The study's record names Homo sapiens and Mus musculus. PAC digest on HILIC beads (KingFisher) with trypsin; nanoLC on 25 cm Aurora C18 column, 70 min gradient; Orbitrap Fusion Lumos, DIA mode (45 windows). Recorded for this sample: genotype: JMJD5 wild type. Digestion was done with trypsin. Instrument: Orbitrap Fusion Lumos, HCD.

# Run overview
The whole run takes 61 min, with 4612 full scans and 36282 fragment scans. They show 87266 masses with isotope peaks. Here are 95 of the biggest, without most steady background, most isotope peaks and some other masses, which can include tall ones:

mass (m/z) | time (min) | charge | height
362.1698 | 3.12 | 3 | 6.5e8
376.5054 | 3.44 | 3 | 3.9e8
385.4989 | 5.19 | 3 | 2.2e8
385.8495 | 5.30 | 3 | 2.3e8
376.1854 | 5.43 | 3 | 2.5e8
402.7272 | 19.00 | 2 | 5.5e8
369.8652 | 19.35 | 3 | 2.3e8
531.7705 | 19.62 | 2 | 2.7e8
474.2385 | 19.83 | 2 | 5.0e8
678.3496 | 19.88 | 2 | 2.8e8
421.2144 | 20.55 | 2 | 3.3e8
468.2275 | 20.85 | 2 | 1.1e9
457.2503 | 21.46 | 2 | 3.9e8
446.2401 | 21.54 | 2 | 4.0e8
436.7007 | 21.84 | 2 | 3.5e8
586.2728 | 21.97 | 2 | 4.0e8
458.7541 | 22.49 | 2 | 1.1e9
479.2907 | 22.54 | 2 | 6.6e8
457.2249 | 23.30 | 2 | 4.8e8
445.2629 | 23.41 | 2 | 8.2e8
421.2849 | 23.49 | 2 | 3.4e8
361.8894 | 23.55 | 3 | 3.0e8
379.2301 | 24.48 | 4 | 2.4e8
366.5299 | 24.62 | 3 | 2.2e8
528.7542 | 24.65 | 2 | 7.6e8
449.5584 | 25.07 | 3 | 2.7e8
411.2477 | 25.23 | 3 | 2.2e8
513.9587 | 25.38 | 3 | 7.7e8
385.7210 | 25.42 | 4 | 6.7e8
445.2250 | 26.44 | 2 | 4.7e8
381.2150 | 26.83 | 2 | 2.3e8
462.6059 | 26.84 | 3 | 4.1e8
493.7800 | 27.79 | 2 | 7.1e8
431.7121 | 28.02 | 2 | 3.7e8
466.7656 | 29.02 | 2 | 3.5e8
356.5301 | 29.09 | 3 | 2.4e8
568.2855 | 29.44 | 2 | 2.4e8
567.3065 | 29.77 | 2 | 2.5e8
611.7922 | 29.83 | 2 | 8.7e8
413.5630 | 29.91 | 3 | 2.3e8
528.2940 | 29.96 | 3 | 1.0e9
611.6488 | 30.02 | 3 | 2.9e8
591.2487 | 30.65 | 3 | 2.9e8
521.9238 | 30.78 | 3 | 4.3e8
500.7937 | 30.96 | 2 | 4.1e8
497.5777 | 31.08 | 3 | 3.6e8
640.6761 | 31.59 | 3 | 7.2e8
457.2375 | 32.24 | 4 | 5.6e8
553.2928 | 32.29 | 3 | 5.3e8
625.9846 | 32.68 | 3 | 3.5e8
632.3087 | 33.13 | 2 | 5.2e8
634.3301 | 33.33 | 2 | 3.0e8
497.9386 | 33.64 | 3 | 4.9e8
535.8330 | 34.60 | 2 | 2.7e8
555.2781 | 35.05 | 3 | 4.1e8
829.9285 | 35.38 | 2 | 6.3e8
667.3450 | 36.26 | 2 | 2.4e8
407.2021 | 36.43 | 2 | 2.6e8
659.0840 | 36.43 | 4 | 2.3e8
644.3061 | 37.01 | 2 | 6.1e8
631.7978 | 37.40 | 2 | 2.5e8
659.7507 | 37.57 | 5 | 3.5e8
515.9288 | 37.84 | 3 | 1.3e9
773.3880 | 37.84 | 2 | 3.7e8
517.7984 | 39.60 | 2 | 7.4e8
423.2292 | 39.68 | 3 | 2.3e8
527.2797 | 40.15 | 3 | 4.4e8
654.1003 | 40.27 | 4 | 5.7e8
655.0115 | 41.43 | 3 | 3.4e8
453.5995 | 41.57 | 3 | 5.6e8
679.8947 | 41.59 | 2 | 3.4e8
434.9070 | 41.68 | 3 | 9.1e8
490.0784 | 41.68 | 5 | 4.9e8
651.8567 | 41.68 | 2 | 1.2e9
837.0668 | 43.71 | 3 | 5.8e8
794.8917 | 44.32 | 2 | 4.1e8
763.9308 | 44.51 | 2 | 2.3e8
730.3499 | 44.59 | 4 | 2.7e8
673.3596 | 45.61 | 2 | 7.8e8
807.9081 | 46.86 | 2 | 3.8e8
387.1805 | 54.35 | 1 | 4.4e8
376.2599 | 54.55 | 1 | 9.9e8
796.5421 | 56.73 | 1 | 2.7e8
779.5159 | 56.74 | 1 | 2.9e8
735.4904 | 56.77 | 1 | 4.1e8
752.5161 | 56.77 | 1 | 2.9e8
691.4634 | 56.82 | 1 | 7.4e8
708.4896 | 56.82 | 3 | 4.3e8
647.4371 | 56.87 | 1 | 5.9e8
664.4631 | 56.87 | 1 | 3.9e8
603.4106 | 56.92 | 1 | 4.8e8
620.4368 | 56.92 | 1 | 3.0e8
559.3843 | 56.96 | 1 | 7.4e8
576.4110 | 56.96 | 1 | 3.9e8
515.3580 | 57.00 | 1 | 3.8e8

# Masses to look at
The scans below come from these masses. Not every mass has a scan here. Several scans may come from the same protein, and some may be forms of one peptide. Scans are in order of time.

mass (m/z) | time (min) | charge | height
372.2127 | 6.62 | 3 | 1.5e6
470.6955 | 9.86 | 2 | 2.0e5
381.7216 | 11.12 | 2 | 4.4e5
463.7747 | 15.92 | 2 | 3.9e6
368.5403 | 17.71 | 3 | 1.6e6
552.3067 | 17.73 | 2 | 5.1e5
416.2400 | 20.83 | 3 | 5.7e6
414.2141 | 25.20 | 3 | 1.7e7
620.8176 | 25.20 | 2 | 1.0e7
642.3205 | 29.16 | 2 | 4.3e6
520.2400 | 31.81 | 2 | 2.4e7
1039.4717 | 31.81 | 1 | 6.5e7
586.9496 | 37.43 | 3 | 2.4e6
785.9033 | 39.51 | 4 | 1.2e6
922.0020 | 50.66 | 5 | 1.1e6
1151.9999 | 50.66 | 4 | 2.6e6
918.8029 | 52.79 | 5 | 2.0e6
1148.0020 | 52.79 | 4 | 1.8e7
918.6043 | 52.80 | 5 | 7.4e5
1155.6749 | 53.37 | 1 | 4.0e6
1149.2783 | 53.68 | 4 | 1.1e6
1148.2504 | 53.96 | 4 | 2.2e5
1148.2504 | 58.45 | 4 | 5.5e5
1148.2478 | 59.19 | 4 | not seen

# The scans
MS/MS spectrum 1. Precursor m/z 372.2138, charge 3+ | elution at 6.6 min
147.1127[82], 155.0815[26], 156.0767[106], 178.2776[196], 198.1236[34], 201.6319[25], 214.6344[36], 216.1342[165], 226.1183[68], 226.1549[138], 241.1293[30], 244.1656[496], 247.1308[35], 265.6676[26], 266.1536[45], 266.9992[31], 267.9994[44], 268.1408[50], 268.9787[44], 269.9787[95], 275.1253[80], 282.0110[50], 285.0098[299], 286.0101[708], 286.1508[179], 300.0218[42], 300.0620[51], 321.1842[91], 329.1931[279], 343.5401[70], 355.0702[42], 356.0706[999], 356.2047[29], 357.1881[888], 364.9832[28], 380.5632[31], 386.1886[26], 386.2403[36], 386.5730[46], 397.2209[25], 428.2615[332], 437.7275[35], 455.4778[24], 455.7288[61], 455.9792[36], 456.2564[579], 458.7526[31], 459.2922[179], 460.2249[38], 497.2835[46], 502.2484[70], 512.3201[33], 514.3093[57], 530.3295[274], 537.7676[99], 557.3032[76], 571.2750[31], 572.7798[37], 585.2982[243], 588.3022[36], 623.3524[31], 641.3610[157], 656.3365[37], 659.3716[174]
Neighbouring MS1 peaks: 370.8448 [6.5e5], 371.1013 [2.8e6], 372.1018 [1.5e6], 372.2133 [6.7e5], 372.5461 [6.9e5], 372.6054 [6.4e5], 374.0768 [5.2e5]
Rank 1: REAVEASKPK
P(correct): 99%
Source protein: U3 small nucleolar RNA-associated protein 14 homolog C (UTP14C, Q5TAP6) (or a close relative)
Ion assignments: 147.1127 y1 | 198.1236 int(SK-H2O) | 216.1342 int(SK) | 226.1549 y2-H2O | 244.1656 y2 | 265.6676 y5 2+ | 268.1408 b2-H2O | 286.1508 b2 | 321.1842 y6-H2O 2+ | 329.1931 a3 | 357.1881 b3 | 428.2615 a4 | 456.2564 b4 | 459.2922 y4 | 512.3201 y5-H2O | 530.3295 y5 | 557.3032 a5 | 585.2982 b5 | 641.3610 y6-H2O | 656.3365 b6 | 659.3716 y6

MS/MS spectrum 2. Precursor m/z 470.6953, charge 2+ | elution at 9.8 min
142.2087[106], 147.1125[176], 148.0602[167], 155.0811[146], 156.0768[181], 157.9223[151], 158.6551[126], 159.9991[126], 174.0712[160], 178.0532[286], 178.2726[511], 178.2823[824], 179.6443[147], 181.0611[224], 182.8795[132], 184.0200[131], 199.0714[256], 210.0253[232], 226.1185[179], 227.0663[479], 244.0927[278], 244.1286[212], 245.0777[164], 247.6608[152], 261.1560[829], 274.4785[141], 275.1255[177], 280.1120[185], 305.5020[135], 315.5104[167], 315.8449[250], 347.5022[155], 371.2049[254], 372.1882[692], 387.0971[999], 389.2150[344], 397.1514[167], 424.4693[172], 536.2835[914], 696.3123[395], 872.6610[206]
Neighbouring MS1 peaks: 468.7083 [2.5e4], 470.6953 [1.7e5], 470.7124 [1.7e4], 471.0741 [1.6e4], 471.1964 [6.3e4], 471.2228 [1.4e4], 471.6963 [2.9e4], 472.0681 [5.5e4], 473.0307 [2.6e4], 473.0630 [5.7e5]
Rank 1: EDC[+57.0215]FQNK
P(correct): 99%
Source protein: U3 small nucleolar RNA-associated protein 14 homolog C (UTP14C, Q5TAP6)
Ion assignments: 147.1125 y1 | 227.0663 b2-H2O | 244.1286 y2-NH3 | 245.0777 b2 | 261.1560 y2 | 371.2049 y3-H2O | 372.1882 y3-NH3 | 387.0971 b3-H2O | 389.2150 y3 | 536.2835 y4 | 696.3123 y5

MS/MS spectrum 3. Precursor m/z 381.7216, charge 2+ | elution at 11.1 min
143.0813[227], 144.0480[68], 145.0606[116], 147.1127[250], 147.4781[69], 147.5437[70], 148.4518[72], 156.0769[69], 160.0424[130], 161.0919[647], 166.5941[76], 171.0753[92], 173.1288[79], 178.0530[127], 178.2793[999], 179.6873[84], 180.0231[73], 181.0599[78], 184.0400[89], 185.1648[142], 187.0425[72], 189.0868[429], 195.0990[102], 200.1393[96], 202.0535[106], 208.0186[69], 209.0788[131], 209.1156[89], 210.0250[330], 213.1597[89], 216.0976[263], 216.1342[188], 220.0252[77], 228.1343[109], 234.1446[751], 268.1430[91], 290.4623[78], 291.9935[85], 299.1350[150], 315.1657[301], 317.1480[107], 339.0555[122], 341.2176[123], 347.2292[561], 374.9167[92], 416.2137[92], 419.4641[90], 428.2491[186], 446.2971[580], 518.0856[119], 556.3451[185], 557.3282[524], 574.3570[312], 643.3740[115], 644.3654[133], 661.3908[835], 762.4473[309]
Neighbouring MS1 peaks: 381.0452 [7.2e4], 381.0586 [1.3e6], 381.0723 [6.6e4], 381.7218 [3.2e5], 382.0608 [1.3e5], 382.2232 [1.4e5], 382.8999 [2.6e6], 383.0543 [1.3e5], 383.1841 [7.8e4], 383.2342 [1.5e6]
Rank 1: TSQVLSK
P(correct): 98%
Source protein: U3 small nucleolar RNA-associated protein 14 homolog C (UTP14C, Q5TAP6) (or a close relative)
Ion assignments: 147.1127 y1 | 161.0919 a2 | 171.0753 b2-H2O | 185.1648 int(VL-CO) | 189.0868 b2 | 200.1393 int(QV-CO) | 213.1597 int(VL) | 216.0976 int(SQ) | 216.1342 y2-H2O | 228.1343 int(QV) | 234.1446 y2 | 299.1350 b3-H2O | 315.1657 int(SQV) | 317.1480 b3 | 341.2176 int(QVL) | 347.2292 y3 | 416.2137 b4 | 428.2491 int(SQVL) | 446.2971 y4 | 556.3451 y5-H2O | 557.3282 y5-NH3 | 574.3570 y5 | 643.3740 y6-H2O | 644.3654 y6-NH3 | 661.3908 y6

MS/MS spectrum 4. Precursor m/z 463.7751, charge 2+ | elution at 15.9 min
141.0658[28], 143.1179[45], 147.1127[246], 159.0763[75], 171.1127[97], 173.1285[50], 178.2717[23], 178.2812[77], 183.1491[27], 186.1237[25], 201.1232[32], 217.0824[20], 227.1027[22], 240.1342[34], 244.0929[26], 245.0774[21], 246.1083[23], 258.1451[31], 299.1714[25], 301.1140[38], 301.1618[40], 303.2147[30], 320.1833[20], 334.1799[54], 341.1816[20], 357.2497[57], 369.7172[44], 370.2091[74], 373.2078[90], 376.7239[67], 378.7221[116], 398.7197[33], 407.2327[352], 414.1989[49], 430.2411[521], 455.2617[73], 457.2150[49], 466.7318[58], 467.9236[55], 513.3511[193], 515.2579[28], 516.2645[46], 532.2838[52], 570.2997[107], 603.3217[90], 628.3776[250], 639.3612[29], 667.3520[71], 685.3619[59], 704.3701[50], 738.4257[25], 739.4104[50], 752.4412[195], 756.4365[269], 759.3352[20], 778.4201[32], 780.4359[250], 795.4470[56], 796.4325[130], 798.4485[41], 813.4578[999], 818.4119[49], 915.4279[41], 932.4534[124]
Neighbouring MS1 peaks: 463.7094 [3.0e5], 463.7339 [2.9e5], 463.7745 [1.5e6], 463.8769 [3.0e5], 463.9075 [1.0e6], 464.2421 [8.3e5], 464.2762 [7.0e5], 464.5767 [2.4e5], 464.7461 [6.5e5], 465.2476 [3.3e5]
Rank 1: LGQDRPIK
P(correct): 99%
Source protein: F-box-like/WD repeat-containing protein TBL1XR1 (TBL1XR1, Q9BZK7)
Ion assignments: 143.1179 a2 | 147.1127 y1 | 171.1127 b2 | 244.0929 int(QD) | 299.1714 b3 | 301.1140 int(GQD) | 334.1799 b6 2+ | 357.2497 y3 | 369.7172 y6-H2O 2+ | 370.2091 y6-NH3 2+ | 378.7221 y6 2+ | 398.7197 y7-NH3 2+ | 407.2327 y7 2+ | 414.1989 b4 | 455.2617 prec-NH3 2+ | 457.2150 int(GQDR) | 513.3511 y4 | 570.2997 b5 | 628.3776 y5 | 639.3612 a6 | 667.3520 b6 | 738.4257 y6-H2O | 739.4104 y6-NH3 | 752.4412 a7 | 756.4365 y6 | 780.4359 b7 | 795.4470 y7-H2O | 796.4325 y7-NH3 | 813.4578 y7

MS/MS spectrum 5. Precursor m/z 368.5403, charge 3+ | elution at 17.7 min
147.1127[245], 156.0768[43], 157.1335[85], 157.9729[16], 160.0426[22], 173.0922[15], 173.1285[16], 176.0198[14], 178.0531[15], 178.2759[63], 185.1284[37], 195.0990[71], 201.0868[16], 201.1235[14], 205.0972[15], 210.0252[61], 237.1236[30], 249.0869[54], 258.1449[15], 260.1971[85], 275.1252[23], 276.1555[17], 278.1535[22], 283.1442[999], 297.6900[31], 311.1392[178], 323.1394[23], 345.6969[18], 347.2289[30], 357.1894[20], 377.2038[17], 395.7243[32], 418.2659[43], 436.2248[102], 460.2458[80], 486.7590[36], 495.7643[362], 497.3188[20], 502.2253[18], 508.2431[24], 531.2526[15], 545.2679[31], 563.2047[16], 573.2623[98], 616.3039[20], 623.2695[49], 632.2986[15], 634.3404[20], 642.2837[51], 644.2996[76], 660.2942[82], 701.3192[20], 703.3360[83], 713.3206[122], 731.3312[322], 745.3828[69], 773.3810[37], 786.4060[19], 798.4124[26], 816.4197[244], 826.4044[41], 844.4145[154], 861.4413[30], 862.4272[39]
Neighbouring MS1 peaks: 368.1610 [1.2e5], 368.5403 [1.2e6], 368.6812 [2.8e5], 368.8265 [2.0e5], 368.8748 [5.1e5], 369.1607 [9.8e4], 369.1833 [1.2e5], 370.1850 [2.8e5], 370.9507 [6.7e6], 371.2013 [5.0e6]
Rank 1: LAERSEASLK
P(correct): 99%
Source protein: U3 small nucleolar RNA-associated protein 14 homolog C (UTP14C, Q5TAP6) (or a close relative)
Ion assignments: 147.1127 y1 | 157.1335 a2 | 185.1284 b2 | 201.1235 y4-NH3 2+ | 260.1971 y2 | 347.2289 y3 | 357.1894 int(AER) | 395.7243 y7 2+ | 418.2659 y4 | 460.2458 y8 2+ | 486.7590 y9-H2O 2+ | 495.7643 y9 2+ | 502.2253 int(ERSE) | 634.3404 y6 | 816.4197 a8 | 826.4044 b8-H2O | 844.4145 b8

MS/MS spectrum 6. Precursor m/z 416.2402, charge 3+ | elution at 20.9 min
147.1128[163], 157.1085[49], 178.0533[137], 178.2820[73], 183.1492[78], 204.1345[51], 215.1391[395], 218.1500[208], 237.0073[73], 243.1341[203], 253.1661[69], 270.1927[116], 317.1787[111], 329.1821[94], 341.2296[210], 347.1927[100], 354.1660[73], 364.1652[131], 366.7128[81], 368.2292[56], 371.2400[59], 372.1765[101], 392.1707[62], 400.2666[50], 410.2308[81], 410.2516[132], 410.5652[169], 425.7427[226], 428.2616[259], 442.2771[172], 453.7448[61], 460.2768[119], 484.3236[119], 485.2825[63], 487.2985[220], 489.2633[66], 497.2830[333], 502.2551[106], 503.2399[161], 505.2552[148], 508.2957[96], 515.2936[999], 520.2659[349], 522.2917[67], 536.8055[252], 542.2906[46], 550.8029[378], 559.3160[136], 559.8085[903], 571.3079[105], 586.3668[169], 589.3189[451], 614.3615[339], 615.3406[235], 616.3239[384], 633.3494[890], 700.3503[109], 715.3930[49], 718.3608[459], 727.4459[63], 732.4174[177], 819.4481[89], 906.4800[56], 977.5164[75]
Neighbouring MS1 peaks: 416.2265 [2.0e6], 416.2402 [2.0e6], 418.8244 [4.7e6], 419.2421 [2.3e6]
Rank 1: RLASSVLRC[+57.0215]GK
P(correct): 99%
Source protein: Large ribosomal subunit protein eL19 (RPL19, P84098)
Ion assignments: 147.1128 y1 | 204.1345 y2 | 253.1661 b2-NH3 | 270.1927 b2 | 317.1787 y5 2+ | 341.2296 b3 | 364.1652 y3 | 366.7128 y6 2+ | 400.2666 a4 | 410.2308 y7 2+ | 410.2516 b4-H2O | 410.5652 prec-NH3 3+ | 428.2616 b4 | 442.2771 b8 2+ | 453.7448 y8 2+ | 487.2985 a5 | 489.2633 y9 2+ | 497.2830 b5-H2O | 502.2551 y4-H2O | 503.2399 y4-NH3 | 515.2936 b5 | 520.2659 y4 | 522.2917 b9 2+ | 536.8055 y10-H2O 2+ | 542.2906 b10-NH3 2+ | 550.8029 b10 2+ | 586.3668 a6 | 614.3615 b6 | 616.3239 y5-NH3 | 633.3494 y5 | 715.3930 y6-NH3 | 727.4459 b7 | 732.4174 y6 | 819.4481 y7 | 906.4800 y8 | 977.5164 y9

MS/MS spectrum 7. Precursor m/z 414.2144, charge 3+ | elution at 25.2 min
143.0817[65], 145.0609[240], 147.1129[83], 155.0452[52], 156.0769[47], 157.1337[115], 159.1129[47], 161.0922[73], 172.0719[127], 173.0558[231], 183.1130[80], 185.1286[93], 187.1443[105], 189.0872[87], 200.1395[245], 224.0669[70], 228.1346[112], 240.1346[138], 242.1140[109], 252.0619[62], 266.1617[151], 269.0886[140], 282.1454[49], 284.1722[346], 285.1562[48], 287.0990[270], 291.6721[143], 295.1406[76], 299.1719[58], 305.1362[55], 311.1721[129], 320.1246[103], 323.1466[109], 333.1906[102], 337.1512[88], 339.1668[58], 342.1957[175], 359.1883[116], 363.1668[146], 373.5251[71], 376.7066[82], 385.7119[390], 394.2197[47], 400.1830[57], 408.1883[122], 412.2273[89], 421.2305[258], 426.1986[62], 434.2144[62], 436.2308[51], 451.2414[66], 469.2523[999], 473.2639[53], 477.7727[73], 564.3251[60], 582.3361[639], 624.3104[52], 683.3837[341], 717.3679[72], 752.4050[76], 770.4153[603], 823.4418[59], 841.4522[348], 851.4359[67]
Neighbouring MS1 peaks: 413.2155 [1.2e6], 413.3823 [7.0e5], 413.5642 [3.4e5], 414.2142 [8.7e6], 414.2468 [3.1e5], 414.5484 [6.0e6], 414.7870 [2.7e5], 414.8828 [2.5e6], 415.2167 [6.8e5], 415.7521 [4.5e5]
Rank 1: DGNLASTLGQHK
P(correct): 99%
Source protein: F-box-like/WD repeat-containing protein TBL1XR1 (TBL1XR1, Q9BZK7) (or a close relative)
Ion assignments: 145.0609 a2 | 147.1129 y1 | 155.0452 b2-H2O | 157.1337 int(LA-CO) | 161.0922 int(ST-CO) | 172.0719 int(GN) | 173.0558 b2 | 185.1286 int(LA) | 189.0872 int(ST) | 200.1395 int(NL-CO) | 228.1346 int(NL) | 266.1617 y2-H2O | 269.0886 b3-H2O | 284.1722 y2 | 285.1562 int(GNL) | 287.0990 b3 | 291.6721 y5 2+ | 299.1719 int(NLA) | 323.1466 int(GQH) | 333.1906 y6-H2O 2+ | 342.1957 y6 2+ | 376.7066 y7-H2O 2+ | 385.7119 y7 2+ | 394.2197 y3-H2O | 400.1830 b4 | 412.2273 y3 | 421.2305 y8 2+ | 436.2308 int(LGQH) | 451.2414 y4-H2O | 469.2523 y4 | 477.7727 y9 2+ | 582.3361 y5 | 683.3837 y6 | 752.4050 y7-H2O | 770.4153 y7 | 823.4418 y8-H2O | 841.4522 y8

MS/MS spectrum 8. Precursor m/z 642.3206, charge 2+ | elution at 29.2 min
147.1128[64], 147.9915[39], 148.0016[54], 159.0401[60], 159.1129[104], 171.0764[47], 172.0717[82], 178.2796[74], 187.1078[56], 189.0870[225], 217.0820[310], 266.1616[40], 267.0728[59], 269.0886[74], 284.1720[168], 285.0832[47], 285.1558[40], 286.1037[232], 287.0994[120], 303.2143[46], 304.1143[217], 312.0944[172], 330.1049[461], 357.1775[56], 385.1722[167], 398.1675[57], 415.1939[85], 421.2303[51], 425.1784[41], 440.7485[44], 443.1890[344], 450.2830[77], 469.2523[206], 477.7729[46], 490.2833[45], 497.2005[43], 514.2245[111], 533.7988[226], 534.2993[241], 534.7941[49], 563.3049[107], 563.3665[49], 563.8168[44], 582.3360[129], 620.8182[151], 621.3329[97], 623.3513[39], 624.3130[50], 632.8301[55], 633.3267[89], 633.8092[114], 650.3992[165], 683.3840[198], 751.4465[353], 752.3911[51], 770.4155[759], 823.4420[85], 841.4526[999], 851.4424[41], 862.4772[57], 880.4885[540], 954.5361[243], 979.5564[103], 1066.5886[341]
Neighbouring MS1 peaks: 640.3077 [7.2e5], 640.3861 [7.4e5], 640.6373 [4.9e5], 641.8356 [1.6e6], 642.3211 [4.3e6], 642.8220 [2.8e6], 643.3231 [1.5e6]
Compared with scan 7, this peptide measures about 43.01 Da heavier. The peaks in common include scan 7's y2, y4, y5, y6, y7, y8, y8 2+ and y9 2+. Moved by the same mass: that scan's b3 to 330.1049, b4 to 443.1890.
Rank 1: [+43.0058]-DGNLASTLGQHK
P(correct): 80%
Also possible: something unlisted, probability 20%
Source protein: F-box-like/WD repeat-containing protein TBL1XR1 (TBL1XR1, Q9BZK7) (or a close relative), if the peptide is right
Ion assignments: 147.1128 y1 | 159.0401 b1 | 171.0764 int(ST-H2O) | 172.0717 int(GN) | 189.0870 int(ST) | 266.1616 y2-H2O | 284.1720 y2 | 285.1558 int(GNL) | 312.0944 b3-H2O | 330.1049 b3 | 415.1939 a4 | 421.2303 y8 2+ | 425.1784 b4-H2O | 443.1890 b4 | 469.2523 y4 | 477.7729 y9 2+ | 497.2005 b5-NH3 | 514.2245 b5 | 534.7941 y10 2+ | 563.3049 y11 2+ | 582.3360 y5 | 633.8092 prec-NH3 2+ | 683.3840 y6 | 770.4155 y7 | 823.4420 y8-H2O | 841.4526 y8 | 954.5361 y9

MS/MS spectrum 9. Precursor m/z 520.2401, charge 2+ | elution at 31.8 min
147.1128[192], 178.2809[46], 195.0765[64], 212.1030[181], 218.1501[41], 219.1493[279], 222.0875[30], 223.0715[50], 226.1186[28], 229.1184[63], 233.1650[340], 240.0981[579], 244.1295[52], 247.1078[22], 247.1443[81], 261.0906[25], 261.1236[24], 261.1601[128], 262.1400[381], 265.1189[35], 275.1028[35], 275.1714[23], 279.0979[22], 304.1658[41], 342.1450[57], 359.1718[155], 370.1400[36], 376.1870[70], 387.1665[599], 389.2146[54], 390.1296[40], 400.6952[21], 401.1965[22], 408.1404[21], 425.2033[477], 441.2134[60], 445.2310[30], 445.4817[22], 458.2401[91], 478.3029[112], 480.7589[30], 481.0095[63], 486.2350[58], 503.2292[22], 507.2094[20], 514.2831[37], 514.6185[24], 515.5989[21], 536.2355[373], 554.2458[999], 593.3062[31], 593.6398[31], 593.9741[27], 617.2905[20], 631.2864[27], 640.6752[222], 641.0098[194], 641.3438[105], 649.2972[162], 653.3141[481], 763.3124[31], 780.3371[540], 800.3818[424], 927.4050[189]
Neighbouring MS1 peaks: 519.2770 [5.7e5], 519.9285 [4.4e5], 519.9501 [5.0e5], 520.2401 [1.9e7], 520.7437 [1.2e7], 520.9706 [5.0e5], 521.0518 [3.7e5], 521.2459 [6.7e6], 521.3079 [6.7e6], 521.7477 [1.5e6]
Rank 1: [-17.0265]-QQFVEYDK
P(correct): 99%
Source protein: Reticulocalbin-2 (RCN2, Q14257)
Ion assignments: 147.1128 y1 | 212.1030 a2 | 219.1493 int(FV-CO) | 222.0875 b2-H2O | 223.0715 b2-NH3 | 229.1184 int(VE) | 240.0981 b2 | 244.1295 y2-H2O | 247.1443 int(FV) | 262.1400 y2 | 279.0979 int(YD) | 359.1718 a3 | 370.1400 b3-NH3 | 376.1870 int(FVE) | 387.1665 b3 | 390.1296 int(EYD-H2O) | 400.6952 y6 2+ | 408.1404 int(EYD) | 425.2033 y3 | 458.2401 a4 | 486.2350 b4 | 507.2094 int(VEYD) | 536.2355 y4-H2O | 554.2458 y4 | 653.3141 y5 | 800.3818 y6

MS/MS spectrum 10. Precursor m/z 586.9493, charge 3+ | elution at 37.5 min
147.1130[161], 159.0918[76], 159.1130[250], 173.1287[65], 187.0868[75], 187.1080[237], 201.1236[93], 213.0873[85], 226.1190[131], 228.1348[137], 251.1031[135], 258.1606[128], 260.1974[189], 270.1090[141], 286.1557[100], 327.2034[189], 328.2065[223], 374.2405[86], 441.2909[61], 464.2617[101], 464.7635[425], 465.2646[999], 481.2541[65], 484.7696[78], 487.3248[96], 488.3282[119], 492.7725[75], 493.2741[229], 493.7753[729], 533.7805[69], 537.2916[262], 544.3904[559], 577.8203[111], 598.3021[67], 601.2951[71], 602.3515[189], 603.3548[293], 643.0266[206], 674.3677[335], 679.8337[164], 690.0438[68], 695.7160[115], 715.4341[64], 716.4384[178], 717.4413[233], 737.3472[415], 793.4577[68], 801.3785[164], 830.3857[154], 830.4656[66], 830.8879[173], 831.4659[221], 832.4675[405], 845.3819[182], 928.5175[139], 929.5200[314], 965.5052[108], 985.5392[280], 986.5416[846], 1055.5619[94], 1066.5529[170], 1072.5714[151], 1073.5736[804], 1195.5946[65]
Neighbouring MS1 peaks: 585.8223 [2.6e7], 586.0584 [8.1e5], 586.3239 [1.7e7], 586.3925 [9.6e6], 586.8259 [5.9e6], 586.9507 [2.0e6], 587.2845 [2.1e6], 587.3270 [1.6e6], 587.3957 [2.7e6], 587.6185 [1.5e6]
Rank 1: VWDYETGDFERTLK
P(correct): 90%
Source protein: Platelet-activating factor acetylhydrolase IB subunit beta (PAFAH1B1, P43034)
Ion assignments: 147.1130 y1 | 159.0918 imm W | 258.1606 a2 | 260.1974 y2 | 286.1557 b2 | 533.7805 y9 2+ | 598.3021 y10 2+ | 679.8337 y11 2+ | 737.3472 y12 2+ | 793.4577 y6 | 830.3857 y13 2+ | 830.8879 y13 2+ isotope | 965.5052 y8 | 1066.5529 y9 | 1195.5946 y10
Looks chimeric with: VSGPDLDLNLK (2+), giving 187.1080 b2 | 374.2405 y3 | 487.3248 y4 | 602.3515 y5 | 715.4341 y6 | 830.4656 y7

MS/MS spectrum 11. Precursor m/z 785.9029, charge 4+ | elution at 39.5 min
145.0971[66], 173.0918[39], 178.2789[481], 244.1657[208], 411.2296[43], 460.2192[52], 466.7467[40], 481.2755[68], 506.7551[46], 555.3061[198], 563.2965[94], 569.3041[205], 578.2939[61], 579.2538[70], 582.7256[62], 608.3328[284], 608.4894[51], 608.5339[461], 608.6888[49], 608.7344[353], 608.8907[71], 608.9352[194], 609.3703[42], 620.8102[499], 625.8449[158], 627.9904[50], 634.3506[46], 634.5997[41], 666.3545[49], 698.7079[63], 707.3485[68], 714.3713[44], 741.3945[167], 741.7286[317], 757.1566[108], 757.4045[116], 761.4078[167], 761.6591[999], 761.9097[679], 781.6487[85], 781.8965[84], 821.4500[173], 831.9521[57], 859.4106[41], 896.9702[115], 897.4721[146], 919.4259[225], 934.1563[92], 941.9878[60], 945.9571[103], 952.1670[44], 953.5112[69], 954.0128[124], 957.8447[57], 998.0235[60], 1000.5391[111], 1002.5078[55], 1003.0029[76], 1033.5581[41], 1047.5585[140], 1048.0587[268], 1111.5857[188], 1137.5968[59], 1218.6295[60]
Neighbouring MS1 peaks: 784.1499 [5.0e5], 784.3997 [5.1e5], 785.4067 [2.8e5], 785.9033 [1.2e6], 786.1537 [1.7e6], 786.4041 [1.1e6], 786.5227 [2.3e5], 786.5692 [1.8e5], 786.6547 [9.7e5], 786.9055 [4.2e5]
Rank 1: TADSLRVLSGHLMQTRDLVQPDKPAS[+79.9663]PK
P(correct): 85%
Also possible: something unlisted, probability 15%
Source protein: Zinc finger CCCH domain-containing protein 14 (ZC3H14, Q6PJT7)
Ion assignments: 145.0971 a2 | 173.0918 b2 | 244.1657 y2 | 411.2296 y8-H3PO4 2+ | 460.2192 y8 2+ | 481.2755 y5-H3PO4 | 569.3041 b11 2+ | 579.2538 y5 | 609.3703 y6-H3PO4 | 625.8449 b12 2+ | 627.9904 b17 3+ | 698.7079 b19 3+ | 707.3485 y6 | 741.3945 b20 3+ | 741.7286 b20 3+ isotope | 761.4078 prec-H3PO4 4+ | 781.6487 prec-NH3 4+ | 781.8965 prec-NH3 4+ isotope | 821.4500 y8-H3PO4 | 896.9702 y16-H3PO4 2+ | 897.4721 y16-H3PO4 2+ isotope | 919.4259 y8 | 945.9571 y16 2+ | 953.5112 y17-H3PO4 2+ | 954.0128 y17-H3PO4 2+ isotope | 998.0235 b18 2+ | 1000.5391 b10 | 1002.5078 y17 2+ | 1003.0029 y17 2+ isotope | 1047.5585 b19 2+ | 1048.0587 b19 2+ isotope | 1111.5857 b20 2+ | 1137.5968 b11

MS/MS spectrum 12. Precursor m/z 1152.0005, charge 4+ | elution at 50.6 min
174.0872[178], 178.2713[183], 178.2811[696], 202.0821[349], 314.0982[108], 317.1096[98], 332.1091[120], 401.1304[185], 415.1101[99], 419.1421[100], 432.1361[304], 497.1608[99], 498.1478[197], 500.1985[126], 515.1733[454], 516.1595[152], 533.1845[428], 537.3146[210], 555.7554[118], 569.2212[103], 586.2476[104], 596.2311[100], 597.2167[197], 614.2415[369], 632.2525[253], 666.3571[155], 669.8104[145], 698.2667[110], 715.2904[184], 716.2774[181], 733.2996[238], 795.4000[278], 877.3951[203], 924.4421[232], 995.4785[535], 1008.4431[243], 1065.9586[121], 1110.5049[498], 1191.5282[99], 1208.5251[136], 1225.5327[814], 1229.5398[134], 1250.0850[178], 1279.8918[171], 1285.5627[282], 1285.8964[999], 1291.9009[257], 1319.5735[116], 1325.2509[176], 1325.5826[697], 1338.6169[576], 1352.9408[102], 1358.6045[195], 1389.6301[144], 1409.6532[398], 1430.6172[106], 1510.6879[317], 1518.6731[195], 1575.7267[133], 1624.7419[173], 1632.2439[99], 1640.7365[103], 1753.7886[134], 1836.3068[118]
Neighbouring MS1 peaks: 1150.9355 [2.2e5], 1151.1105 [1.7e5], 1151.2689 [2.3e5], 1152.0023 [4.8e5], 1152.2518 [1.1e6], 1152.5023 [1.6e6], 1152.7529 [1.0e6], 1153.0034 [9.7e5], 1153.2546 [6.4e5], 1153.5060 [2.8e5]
Rank 1: NSDDTVTWDEYNIQM[+15.9949]YDRVIDFDENTALDDAEEESFRK
P(correct): 55%
Also possible: NSDDTVTW[+15.9949]DEYNIQMYDRVIDFDENTALDDAEEESFRK, probability 45%
These differ only in where the modification sits.
Source protein: Reticulocalbin-2 (RCN2, Q14257)
Ion assignments, taking the likeliest candidate: 174.0872 a2 | 202.0821 b2 | 314.0982 int(DDT-H2O) | 317.1096 b3 | 332.1091 int(DDT) | 415.1101 b4-NH3 | 419.1421 int(SDDT) | 432.1361 b4 | 515.1733 b5-H2O | 516.1595 b5-NH3 | 533.1845 b5 | 537.3146 y4 | 555.7554 y9 2+ | 614.2415 b6-H2O | 632.2525 b6 | 666.3571 y5 | 669.8104 y11 2+ | 715.2904 b7-H2O | 716.2774 b7-NH3 | 733.2996 b7 | 795.4000 y6 | 877.3951 y15 2+ | 924.4421 y7 | 995.4785 y8 | 1008.4431 y17 2+ | 1065.9586 y18 2+ | 1110.5049 y9 | 1225.5327 y10 | 1229.5398 y30 3+ | 1250.0850 y21 2+ | 1325.2509 y32 3+ | 1325.5826 y32 3+ isotope | 1338.6169 y11 | 1409.6532 y12 | 1624.7419 y14 | 1753.7886 y15

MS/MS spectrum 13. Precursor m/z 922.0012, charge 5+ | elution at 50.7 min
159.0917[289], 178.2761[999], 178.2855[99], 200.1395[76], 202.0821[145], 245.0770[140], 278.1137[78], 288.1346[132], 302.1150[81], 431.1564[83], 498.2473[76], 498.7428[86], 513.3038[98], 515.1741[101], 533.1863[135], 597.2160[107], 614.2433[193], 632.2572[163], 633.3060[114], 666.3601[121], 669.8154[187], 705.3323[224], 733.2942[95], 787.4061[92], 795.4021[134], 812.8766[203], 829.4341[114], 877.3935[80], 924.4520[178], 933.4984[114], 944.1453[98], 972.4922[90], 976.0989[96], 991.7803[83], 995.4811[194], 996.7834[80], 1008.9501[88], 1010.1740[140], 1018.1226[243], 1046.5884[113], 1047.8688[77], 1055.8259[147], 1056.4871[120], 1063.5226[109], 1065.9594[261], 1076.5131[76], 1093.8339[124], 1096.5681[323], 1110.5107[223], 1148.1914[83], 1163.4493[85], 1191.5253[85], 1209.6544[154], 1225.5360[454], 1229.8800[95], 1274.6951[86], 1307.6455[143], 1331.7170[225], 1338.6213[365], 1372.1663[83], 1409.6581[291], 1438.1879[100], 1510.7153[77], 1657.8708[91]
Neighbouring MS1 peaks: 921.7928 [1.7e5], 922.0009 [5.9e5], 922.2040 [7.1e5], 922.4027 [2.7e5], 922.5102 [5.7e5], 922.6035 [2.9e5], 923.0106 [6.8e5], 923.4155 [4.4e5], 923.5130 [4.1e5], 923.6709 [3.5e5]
Rank 1: NSDDTVTWDEYNIQM[+15.9949]YDRVIDFDENTALDDAEEESFRK selected as M+1
P(correct): 85%
Also possible: NSDDTVTWDEYN[+0.9840]IQM[+15.9949]YDRVIDFDENTALDDAEEESFRK, probability 10%
A deamidated peptide is hard to tell from a heavier isotope of the unmodified one.
Source protein: Reticulocalbin-2 (RCN2, Q14257)
Ion assignments, taking the likeliest candidate: 159.0917 imm W | 202.0821 b2 | 245.0770 int(DE) | 278.1137 int(YN) | 288.1346 int(TW) | 302.1150 int(WD) | 431.1564 int(WDE) | 498.2473 y8 2+ | 515.1741 b5-H2O | 533.1863 b5 | 614.2433 b6-H2O | 632.2572 b6 | 666.3601 y5 | 669.8154 y11 2+ | 705.3323 y12 2+ | 733.2942 b7 | 795.4021 y6 | 812.8766 y14 2+ | 877.3935 y15 2+ | 924.4520 y7 | 995.4811 y8 | 1018.1226 y25 3+ | 1055.8259 y26 3+ | 1065.9594 y18 2+ | 1093.8339 y27 3+ | 1110.5107 y9 | 1148.1914 y28 3+ | 1163.4493 b10 | 1225.5360 y10 | 1338.6213 y11 | 1409.6581 y12 | 1510.7153 y13

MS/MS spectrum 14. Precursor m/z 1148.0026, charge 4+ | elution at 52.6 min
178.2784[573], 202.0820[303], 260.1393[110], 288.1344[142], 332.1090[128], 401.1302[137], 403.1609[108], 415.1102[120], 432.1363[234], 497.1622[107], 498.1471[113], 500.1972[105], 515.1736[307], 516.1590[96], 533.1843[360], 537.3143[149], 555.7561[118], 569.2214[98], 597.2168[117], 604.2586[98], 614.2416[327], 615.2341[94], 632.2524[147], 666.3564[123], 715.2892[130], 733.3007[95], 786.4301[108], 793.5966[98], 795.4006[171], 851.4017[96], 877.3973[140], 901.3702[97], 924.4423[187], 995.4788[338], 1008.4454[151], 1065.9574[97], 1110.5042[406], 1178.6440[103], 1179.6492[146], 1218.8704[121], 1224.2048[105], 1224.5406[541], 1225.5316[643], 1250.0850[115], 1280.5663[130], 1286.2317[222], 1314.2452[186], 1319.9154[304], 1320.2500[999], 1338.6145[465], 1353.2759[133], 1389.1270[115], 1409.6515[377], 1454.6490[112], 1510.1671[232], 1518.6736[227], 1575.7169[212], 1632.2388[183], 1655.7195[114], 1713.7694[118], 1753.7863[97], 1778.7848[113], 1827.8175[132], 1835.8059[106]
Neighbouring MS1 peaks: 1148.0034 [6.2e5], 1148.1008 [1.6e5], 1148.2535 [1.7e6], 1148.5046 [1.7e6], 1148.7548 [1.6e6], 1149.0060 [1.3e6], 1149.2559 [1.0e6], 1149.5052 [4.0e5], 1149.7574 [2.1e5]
Rank 1: NSDDTVTWDEYNIQMYDRVIDFDENTALDDAEEESFRK
P(correct): 99%
Source protein: Reticulocalbin-2 (RCN2, Q14257)
Ion assignments: 202.0820 b2 | 260.1393 int(TW-CO) | 288.1344 int(TW) | 332.1090 int(DDT) | 403.1609 int(TWD) | 415.1102 b4-NH3 | 432.1363 b4 | 515.1736 b5-H2O | 516.1590 b5-NH3 | 533.1843 b5 | 537.3143 y4 | 555.7561 y9 2+ | 604.2586 y10-H2O 2+ | 614.2416 b6-H2O | 632.2524 b6 | 666.3564 y5 | 715.2892 b7-H2O | 733.3007 b7 | 795.4006 y6 | 877.3973 y15 2+ | 901.3702 b8-H2O | 924.4423 y7 | 995.4788 y8 | 1008.4454 y17 2+ | 1065.9574 y18 2+ | 1110.5042 y9 | 1224.2048 y30 3+ | 1225.5316 y10 | 1250.0850 y21 2+ | 1286.2317 y31 3+ | 1319.9154 y32 3+ | 1320.2500 y32 3+ isotope | 1338.6145 y11 | 1389.1270 y23 2+ | 1409.6515 y12 | 1454.6490 y24 2+ | 1510.1671 y25-NH3 2+ | 1518.6736 y25 2+ | 1632.2388 y27 2+ | 1713.7694 y28 2+ | 1753.7863 y15 | 1835.8059 y30 2+

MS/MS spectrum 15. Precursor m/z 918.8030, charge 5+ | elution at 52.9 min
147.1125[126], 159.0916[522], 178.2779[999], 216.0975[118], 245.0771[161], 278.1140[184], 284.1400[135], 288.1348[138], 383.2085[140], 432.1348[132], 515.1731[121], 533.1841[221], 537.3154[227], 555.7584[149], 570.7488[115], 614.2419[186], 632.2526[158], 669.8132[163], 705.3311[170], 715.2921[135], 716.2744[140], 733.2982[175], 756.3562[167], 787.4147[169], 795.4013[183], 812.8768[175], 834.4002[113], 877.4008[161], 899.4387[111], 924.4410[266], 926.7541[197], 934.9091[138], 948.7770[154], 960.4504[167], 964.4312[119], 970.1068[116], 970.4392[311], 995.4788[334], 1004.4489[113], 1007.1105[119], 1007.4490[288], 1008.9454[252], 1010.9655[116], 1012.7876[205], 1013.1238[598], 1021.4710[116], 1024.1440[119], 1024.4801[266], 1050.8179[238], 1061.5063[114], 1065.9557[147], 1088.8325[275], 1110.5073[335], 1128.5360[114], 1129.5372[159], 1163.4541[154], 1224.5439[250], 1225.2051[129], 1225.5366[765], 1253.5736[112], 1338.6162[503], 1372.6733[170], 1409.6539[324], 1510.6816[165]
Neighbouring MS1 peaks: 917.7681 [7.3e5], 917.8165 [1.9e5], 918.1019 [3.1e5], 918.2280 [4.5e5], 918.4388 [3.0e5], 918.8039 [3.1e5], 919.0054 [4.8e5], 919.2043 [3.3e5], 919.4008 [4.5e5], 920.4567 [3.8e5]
Rank 1: NSDDTVTWDEYNIQMYDRVIDFDENTALDDAEEESFRK selected as M+1
P(correct): 95%
Source protein: Reticulocalbin-2 (RCN2, Q14257)
Ion assignments: 147.1125 y1 | 159.0916 imm W | 216.0975 int(NT) | 245.0771 int(DE) | 278.1140 int(YN) | 288.1348 int(TW) | 432.1348 b4 | 515.1731 b5-H2O | 533.1841 b5 | 537.3154 y4 | 555.7584 y9 2+ | 614.2419 b6-H2O | 632.2526 b6 | 669.8132 y11 2+ | 705.3311 y12 2+ | 715.2921 b7-H2O | 716.2744 b7-NH3 | 733.2982 b7 | 795.4013 y6 | 812.8768 y14 2+ | 877.4008 y15 2+ | 924.4410 y7 | 934.9091 y16 2+ | 970.1068 y24 3+ | 970.4392 y24 3+ isotope | 995.4788 y8 | 1012.7876 y25 3+ | 1013.1238 y25 3+ isotope | 1065.9557 y18 2+ | 1110.5073 y9 | 1163.4541 b10 | 1225.5366 y10 | 1338.6162 y11 | 1409.6539 y12

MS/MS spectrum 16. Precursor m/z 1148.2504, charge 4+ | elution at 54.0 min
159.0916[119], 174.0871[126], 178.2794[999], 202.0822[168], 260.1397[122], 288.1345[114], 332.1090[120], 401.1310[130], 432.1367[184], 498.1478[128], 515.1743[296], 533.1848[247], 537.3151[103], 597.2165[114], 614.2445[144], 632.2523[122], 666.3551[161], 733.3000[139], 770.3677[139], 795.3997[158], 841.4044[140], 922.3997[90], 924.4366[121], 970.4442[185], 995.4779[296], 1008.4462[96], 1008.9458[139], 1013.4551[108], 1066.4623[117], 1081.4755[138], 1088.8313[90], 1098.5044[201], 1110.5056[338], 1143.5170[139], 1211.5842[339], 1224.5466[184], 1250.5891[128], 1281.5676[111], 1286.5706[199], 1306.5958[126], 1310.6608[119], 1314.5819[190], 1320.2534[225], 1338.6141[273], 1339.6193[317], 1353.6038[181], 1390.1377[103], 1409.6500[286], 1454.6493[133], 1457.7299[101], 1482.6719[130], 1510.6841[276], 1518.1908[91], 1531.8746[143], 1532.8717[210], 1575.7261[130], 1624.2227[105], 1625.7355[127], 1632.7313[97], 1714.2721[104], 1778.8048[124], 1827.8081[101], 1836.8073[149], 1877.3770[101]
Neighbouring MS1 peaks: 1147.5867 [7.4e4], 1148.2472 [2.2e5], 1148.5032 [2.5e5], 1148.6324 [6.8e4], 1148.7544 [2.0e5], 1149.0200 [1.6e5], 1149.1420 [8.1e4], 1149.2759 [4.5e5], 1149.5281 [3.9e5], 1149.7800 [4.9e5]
Rank 1: NSDDTVTWDEYN[+0.9840]IQMYDRVIDFDENTALDDAEEESFRK
P(correct): 25%
Also possible: NSDDTVTWDEYNIQMYDRVIDFDEN[+0.9840]TALDDAEEESFRK, probability 25%; NSDDTVTWDEYNIQMYDR[+0.9840]VIDFDENTALDDAEEESFRK, probability 25%; NSDDTVTWDEYNIQ[+0.9840]MYDRVIDFDENTALDDAEEESFRK, probability 15%
These differ only in where the modification sits.
Source protein: Reticulocalbin-2 (RCN2, Q14257)
Ion assignments, taking the likeliest candidate: 159.0916 imm W | 174.0871 a2 | 202.0822 b2 | 260.1397 int(TW-CO) | 288.1345 int(TW) | 332.1090 int(DDT) | 432.1367 b4 | 515.1743 b5-H2O | 533.1848 b5 | 537.3151 y4 | 614.2445 b6-H2O | 632.2523 b6 | 666.3551 y5 | 733.3000 b7 | 795.3997 y6 | 924.4366 y7 | 995.4779 y8 | 1008.4462 y17 2+ | 1008.9458 y17 2+ isotope | 1088.8313 y27 3+ | 1110.5056 y9 | 1224.5466 y30 3+ | 1286.5706 y31 3+ | 1320.2534 y32 3+ | 1338.6141 y11 | 1339.6193 y11 isotope | 1409.6500 y12 | 1454.6493 y24 2+ | 1510.6841 y13 | 1624.2227 y27-NH3 2+ | 1632.7313 y27 2+ | 1714.2721 y28 2+ | 1778.8048 y29 2+ | 1827.8081 y30-NH3 2+

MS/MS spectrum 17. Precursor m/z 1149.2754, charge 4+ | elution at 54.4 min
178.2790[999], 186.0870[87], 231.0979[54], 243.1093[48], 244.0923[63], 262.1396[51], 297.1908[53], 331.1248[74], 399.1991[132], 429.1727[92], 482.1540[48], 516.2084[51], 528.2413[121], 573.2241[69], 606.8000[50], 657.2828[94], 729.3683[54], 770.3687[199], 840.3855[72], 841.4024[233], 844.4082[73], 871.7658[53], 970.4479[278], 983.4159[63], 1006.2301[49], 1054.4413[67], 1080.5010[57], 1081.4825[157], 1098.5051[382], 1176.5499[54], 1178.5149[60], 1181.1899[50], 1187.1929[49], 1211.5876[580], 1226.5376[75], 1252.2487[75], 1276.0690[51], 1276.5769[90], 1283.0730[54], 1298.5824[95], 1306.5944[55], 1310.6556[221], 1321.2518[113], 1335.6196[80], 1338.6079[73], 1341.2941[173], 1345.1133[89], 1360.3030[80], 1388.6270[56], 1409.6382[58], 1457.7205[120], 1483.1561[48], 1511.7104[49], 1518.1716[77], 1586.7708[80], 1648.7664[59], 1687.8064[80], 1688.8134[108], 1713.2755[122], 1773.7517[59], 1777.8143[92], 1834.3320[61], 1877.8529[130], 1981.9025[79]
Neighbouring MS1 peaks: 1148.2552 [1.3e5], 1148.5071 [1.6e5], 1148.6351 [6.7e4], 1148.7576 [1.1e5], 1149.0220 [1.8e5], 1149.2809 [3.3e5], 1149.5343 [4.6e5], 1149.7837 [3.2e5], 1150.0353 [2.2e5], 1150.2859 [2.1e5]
Rank 1: unknown

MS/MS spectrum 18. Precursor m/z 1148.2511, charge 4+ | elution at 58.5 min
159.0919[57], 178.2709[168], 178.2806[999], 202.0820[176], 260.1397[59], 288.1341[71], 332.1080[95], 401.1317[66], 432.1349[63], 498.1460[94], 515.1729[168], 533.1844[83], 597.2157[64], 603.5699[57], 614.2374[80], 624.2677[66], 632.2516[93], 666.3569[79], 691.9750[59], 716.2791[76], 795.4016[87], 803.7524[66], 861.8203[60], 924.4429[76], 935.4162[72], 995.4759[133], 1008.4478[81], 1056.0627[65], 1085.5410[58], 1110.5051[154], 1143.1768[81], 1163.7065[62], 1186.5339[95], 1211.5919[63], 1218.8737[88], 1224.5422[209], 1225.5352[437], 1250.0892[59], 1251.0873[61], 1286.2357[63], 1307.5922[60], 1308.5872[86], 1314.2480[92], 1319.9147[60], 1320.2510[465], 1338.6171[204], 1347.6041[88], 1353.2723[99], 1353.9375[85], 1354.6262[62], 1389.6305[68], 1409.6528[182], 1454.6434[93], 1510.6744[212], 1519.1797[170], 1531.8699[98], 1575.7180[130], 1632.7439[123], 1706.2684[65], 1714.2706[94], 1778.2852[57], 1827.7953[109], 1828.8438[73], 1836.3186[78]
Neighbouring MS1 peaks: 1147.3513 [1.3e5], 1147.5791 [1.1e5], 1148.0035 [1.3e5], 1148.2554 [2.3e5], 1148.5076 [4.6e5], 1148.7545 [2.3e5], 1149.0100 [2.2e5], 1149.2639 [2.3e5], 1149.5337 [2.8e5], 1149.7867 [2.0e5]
Compared with scan 14, this peptide measures about 0.99 Da heavier. Recurring here: that scan's y8, y9, y10, y11, y12, y17 2+, y21 2+ and y24 2+. Shifted by that mass, divided by the ion's charge: scan 14's y25 2+ to 1519.1797, y27 2+ to 1632.7439, y28 2+ to 1714.2706, y30 2+ to 1836.3186, y30 3+ to 1224.5422.
Rank 1: NSDDTVTWDEYNIQ[+0.9840]MYDRVIDFDENTALDDAEEESFRK
P(correct): 80%
Also possible: NSDDTVTWDEYNIQMYDR[+0.9840]VIDFDENTALDDAEEESFRK, probability 5%; something unlisted, probability 15%
These differ only in where the modification sits.
Source protein: Reticulocalbin-2 (RCN2, Q14257)
Ion assignments, taking the likeliest candidate: 159.0919 imm W | 202.0820 b2 | 260.1397 int(TW-CO) | 288.1341 int(TW) | 332.1080 int(DDT) | 432.1349 b4 | 515.1729 b5-H2O | 533.1844 b5 | 614.2374 b6-H2O | 632.2516 b6 | 666.3569 y5 | 716.2791 b7-NH3 | 795.4016 y6 | 924.4429 y7 | 995.4759 y8 | 1008.4478 y17 2+ | 1110.5051 y9 | 1143.1768 y28 3+ | 1224.5422 y30 3+ | 1225.5352 y10 | 1250.0892 y21 2+ | 1307.5922 y22 2+ | 1320.2510 y32 3+ | 1338.6171 y11 | 1353.2723 y33 3+ | 1409.6528 y12 | 1454.6434 y24 2+ | 1519.1797 y25 2+ | 1575.7180 y26 2+ | 1632.7439 y27 2+ | 1714.2706 y28 2+ | 1827.7953 y30-NH3 2+ | 1836.3186 y30 2+

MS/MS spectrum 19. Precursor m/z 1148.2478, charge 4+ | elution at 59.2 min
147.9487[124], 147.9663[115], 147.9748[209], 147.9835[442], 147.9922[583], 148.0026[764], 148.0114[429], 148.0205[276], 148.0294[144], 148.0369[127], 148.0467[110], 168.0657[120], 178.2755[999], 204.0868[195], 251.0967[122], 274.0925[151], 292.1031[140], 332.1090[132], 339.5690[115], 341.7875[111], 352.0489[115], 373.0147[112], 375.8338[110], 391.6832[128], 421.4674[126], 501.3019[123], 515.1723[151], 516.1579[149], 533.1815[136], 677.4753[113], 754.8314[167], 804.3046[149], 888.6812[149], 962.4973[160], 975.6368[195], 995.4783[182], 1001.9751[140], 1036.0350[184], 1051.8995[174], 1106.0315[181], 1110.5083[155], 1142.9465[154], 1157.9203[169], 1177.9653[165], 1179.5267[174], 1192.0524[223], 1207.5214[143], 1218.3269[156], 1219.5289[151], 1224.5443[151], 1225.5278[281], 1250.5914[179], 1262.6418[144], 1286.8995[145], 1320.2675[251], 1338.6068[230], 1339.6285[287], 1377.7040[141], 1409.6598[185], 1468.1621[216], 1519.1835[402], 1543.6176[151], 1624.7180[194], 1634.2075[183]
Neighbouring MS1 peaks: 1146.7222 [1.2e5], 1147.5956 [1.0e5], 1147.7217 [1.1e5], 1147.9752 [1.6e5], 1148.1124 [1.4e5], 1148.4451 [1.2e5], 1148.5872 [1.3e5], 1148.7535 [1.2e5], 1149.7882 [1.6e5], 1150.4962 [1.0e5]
Rank 1: NSDDTVTWDEYNIQMYDRVIDFDEN[+0.9840]TALDDAEEESFRK
P(correct): 25%
Also possible: NSDDTVTWDEYNIQ[+0.9840]MYDRVIDFDENTALDDAEEESFRK, probability 5%; something unlisted, probability 70%
These differ only in where the modification sits.
Source protein: Reticulocalbin-2 (RCN2, Q14257), if the peptide is right
Ion assignments, taking the likeliest candidate: 515.1723 b5-H2O | 516.1579 b5-NH3 | 533.1815 b5 | 995.4783 y8 | 1110.5083 y9 | 1207.5214 y10-H2O | 1224.5443 y30 3+ | 1225.5278 y10 | 1250.5914 y21 2+ | 1320.2675 y32 3+ | 1338.6068 y11 | 1409.6598 y12 | 1519.1835 y25 2+

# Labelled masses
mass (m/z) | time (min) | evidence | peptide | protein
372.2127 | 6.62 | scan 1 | REAVEASKPK | UTP14C (or a close relative)
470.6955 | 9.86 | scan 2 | EDC[+57.0215]FQNK | UTP14C
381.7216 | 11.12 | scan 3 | TSQVLSK | UTP14C (or a close relative)
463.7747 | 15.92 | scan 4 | LGQDRPIK | TBL1XR1
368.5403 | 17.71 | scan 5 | LAERSEASLK | UTP14C (or a close relative)
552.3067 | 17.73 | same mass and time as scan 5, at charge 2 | LAERSEASLK | UTP14C (or a close relative)
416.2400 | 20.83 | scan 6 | RLASSVLRC[+57.0215]GK | RPL19
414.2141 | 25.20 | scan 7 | DGNLASTLGQHK | TBL1XR1 (or a close relative)
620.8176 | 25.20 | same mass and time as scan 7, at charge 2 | DGNLASTLGQHK | TBL1XR1 (or a close relative)
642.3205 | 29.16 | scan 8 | [+43.0058]-DGNLASTLGQHK (uncertain) | TBL1XR1 (or a close relative), if the peptide is right
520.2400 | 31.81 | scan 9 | [-17.0265]-QQFVEYDK | RCN2
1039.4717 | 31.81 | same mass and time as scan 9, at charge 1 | [-17.0265]-QQFVEYDK | RCN2
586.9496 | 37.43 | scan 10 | VWDYETGDFERTLK | PAFAH1B1
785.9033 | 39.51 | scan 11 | TADSLRVLSGHLMQTRDLVQPDKPAS[+79.9663]PK | ZC3H14
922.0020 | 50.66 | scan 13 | NSDDTVTWDEYNIQM[+15.9949]YDRVIDFDENTALDDAEEESFRK selected as M+1 | RCN2
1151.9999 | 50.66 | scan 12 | NSDDTVTWDEYNIQM[+15.9949]YDRVIDFDENTALDDAEEESFRK (site uncertain) | RCN2
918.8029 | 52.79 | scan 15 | NSDDTVTWDEYNIQMYDRVIDFDENTALDDAEEESFRK selected as M+1 | RCN2
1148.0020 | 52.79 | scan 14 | NSDDTVTWDEYNIQMYDRVIDFDENTALDDAEEESFRK | RCN2
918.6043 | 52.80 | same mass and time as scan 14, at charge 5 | NSDDTVTWDEYNIQMYDRVIDFDENTALDDAEEESFRK | RCN2
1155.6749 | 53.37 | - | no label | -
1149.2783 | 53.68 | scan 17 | no label | -
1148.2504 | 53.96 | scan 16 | NSDDTVTWDEYN[+0.9840]IQMYDRVIDFDENTALDDAEEESFRK (site uncertain) | RCN2
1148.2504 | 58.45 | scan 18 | NSDDTVTWDEYNIQ[+0.9840]MYDRVIDFDENTALDDAEEESFRK (site uncertain) | RCN2
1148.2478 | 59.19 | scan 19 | NSDDTVTWDEYNIQMYDRVIDFDEN[+0.9840]TALDDAEEESFRK (only a guess) | RCN2, if the peptide is right

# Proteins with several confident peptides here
- Scans 1, 2, 3 and 5: 4 peptides of U3 small nucleolar RNA-associated protein 14 homolog C (UTP14C, Q5TAP6). These scans cover residues 60-69, 136-142, 518-524 and 612-621 of its 766 residues. 3 of the peptides could also come from a close relative.
- Scans 4 and 7: 2 peptides of F-box-like/WD repeat-containing protein TBL1XR1 (TBL1XR1, Q9BZK7). These scans cover residues 255-266 and 336-343 of its 514 residues. 1 of the peptides could also come from a close relative. Scan 8 may belong here too.
- Scans 9, 12, 13, 14, 15, 16 and 18: 2 peptides of Reticulocalbin-2 (RCN2, Q14257). These scans cover residues 104-149 of its 317 residues. Scan 19 may belong here too.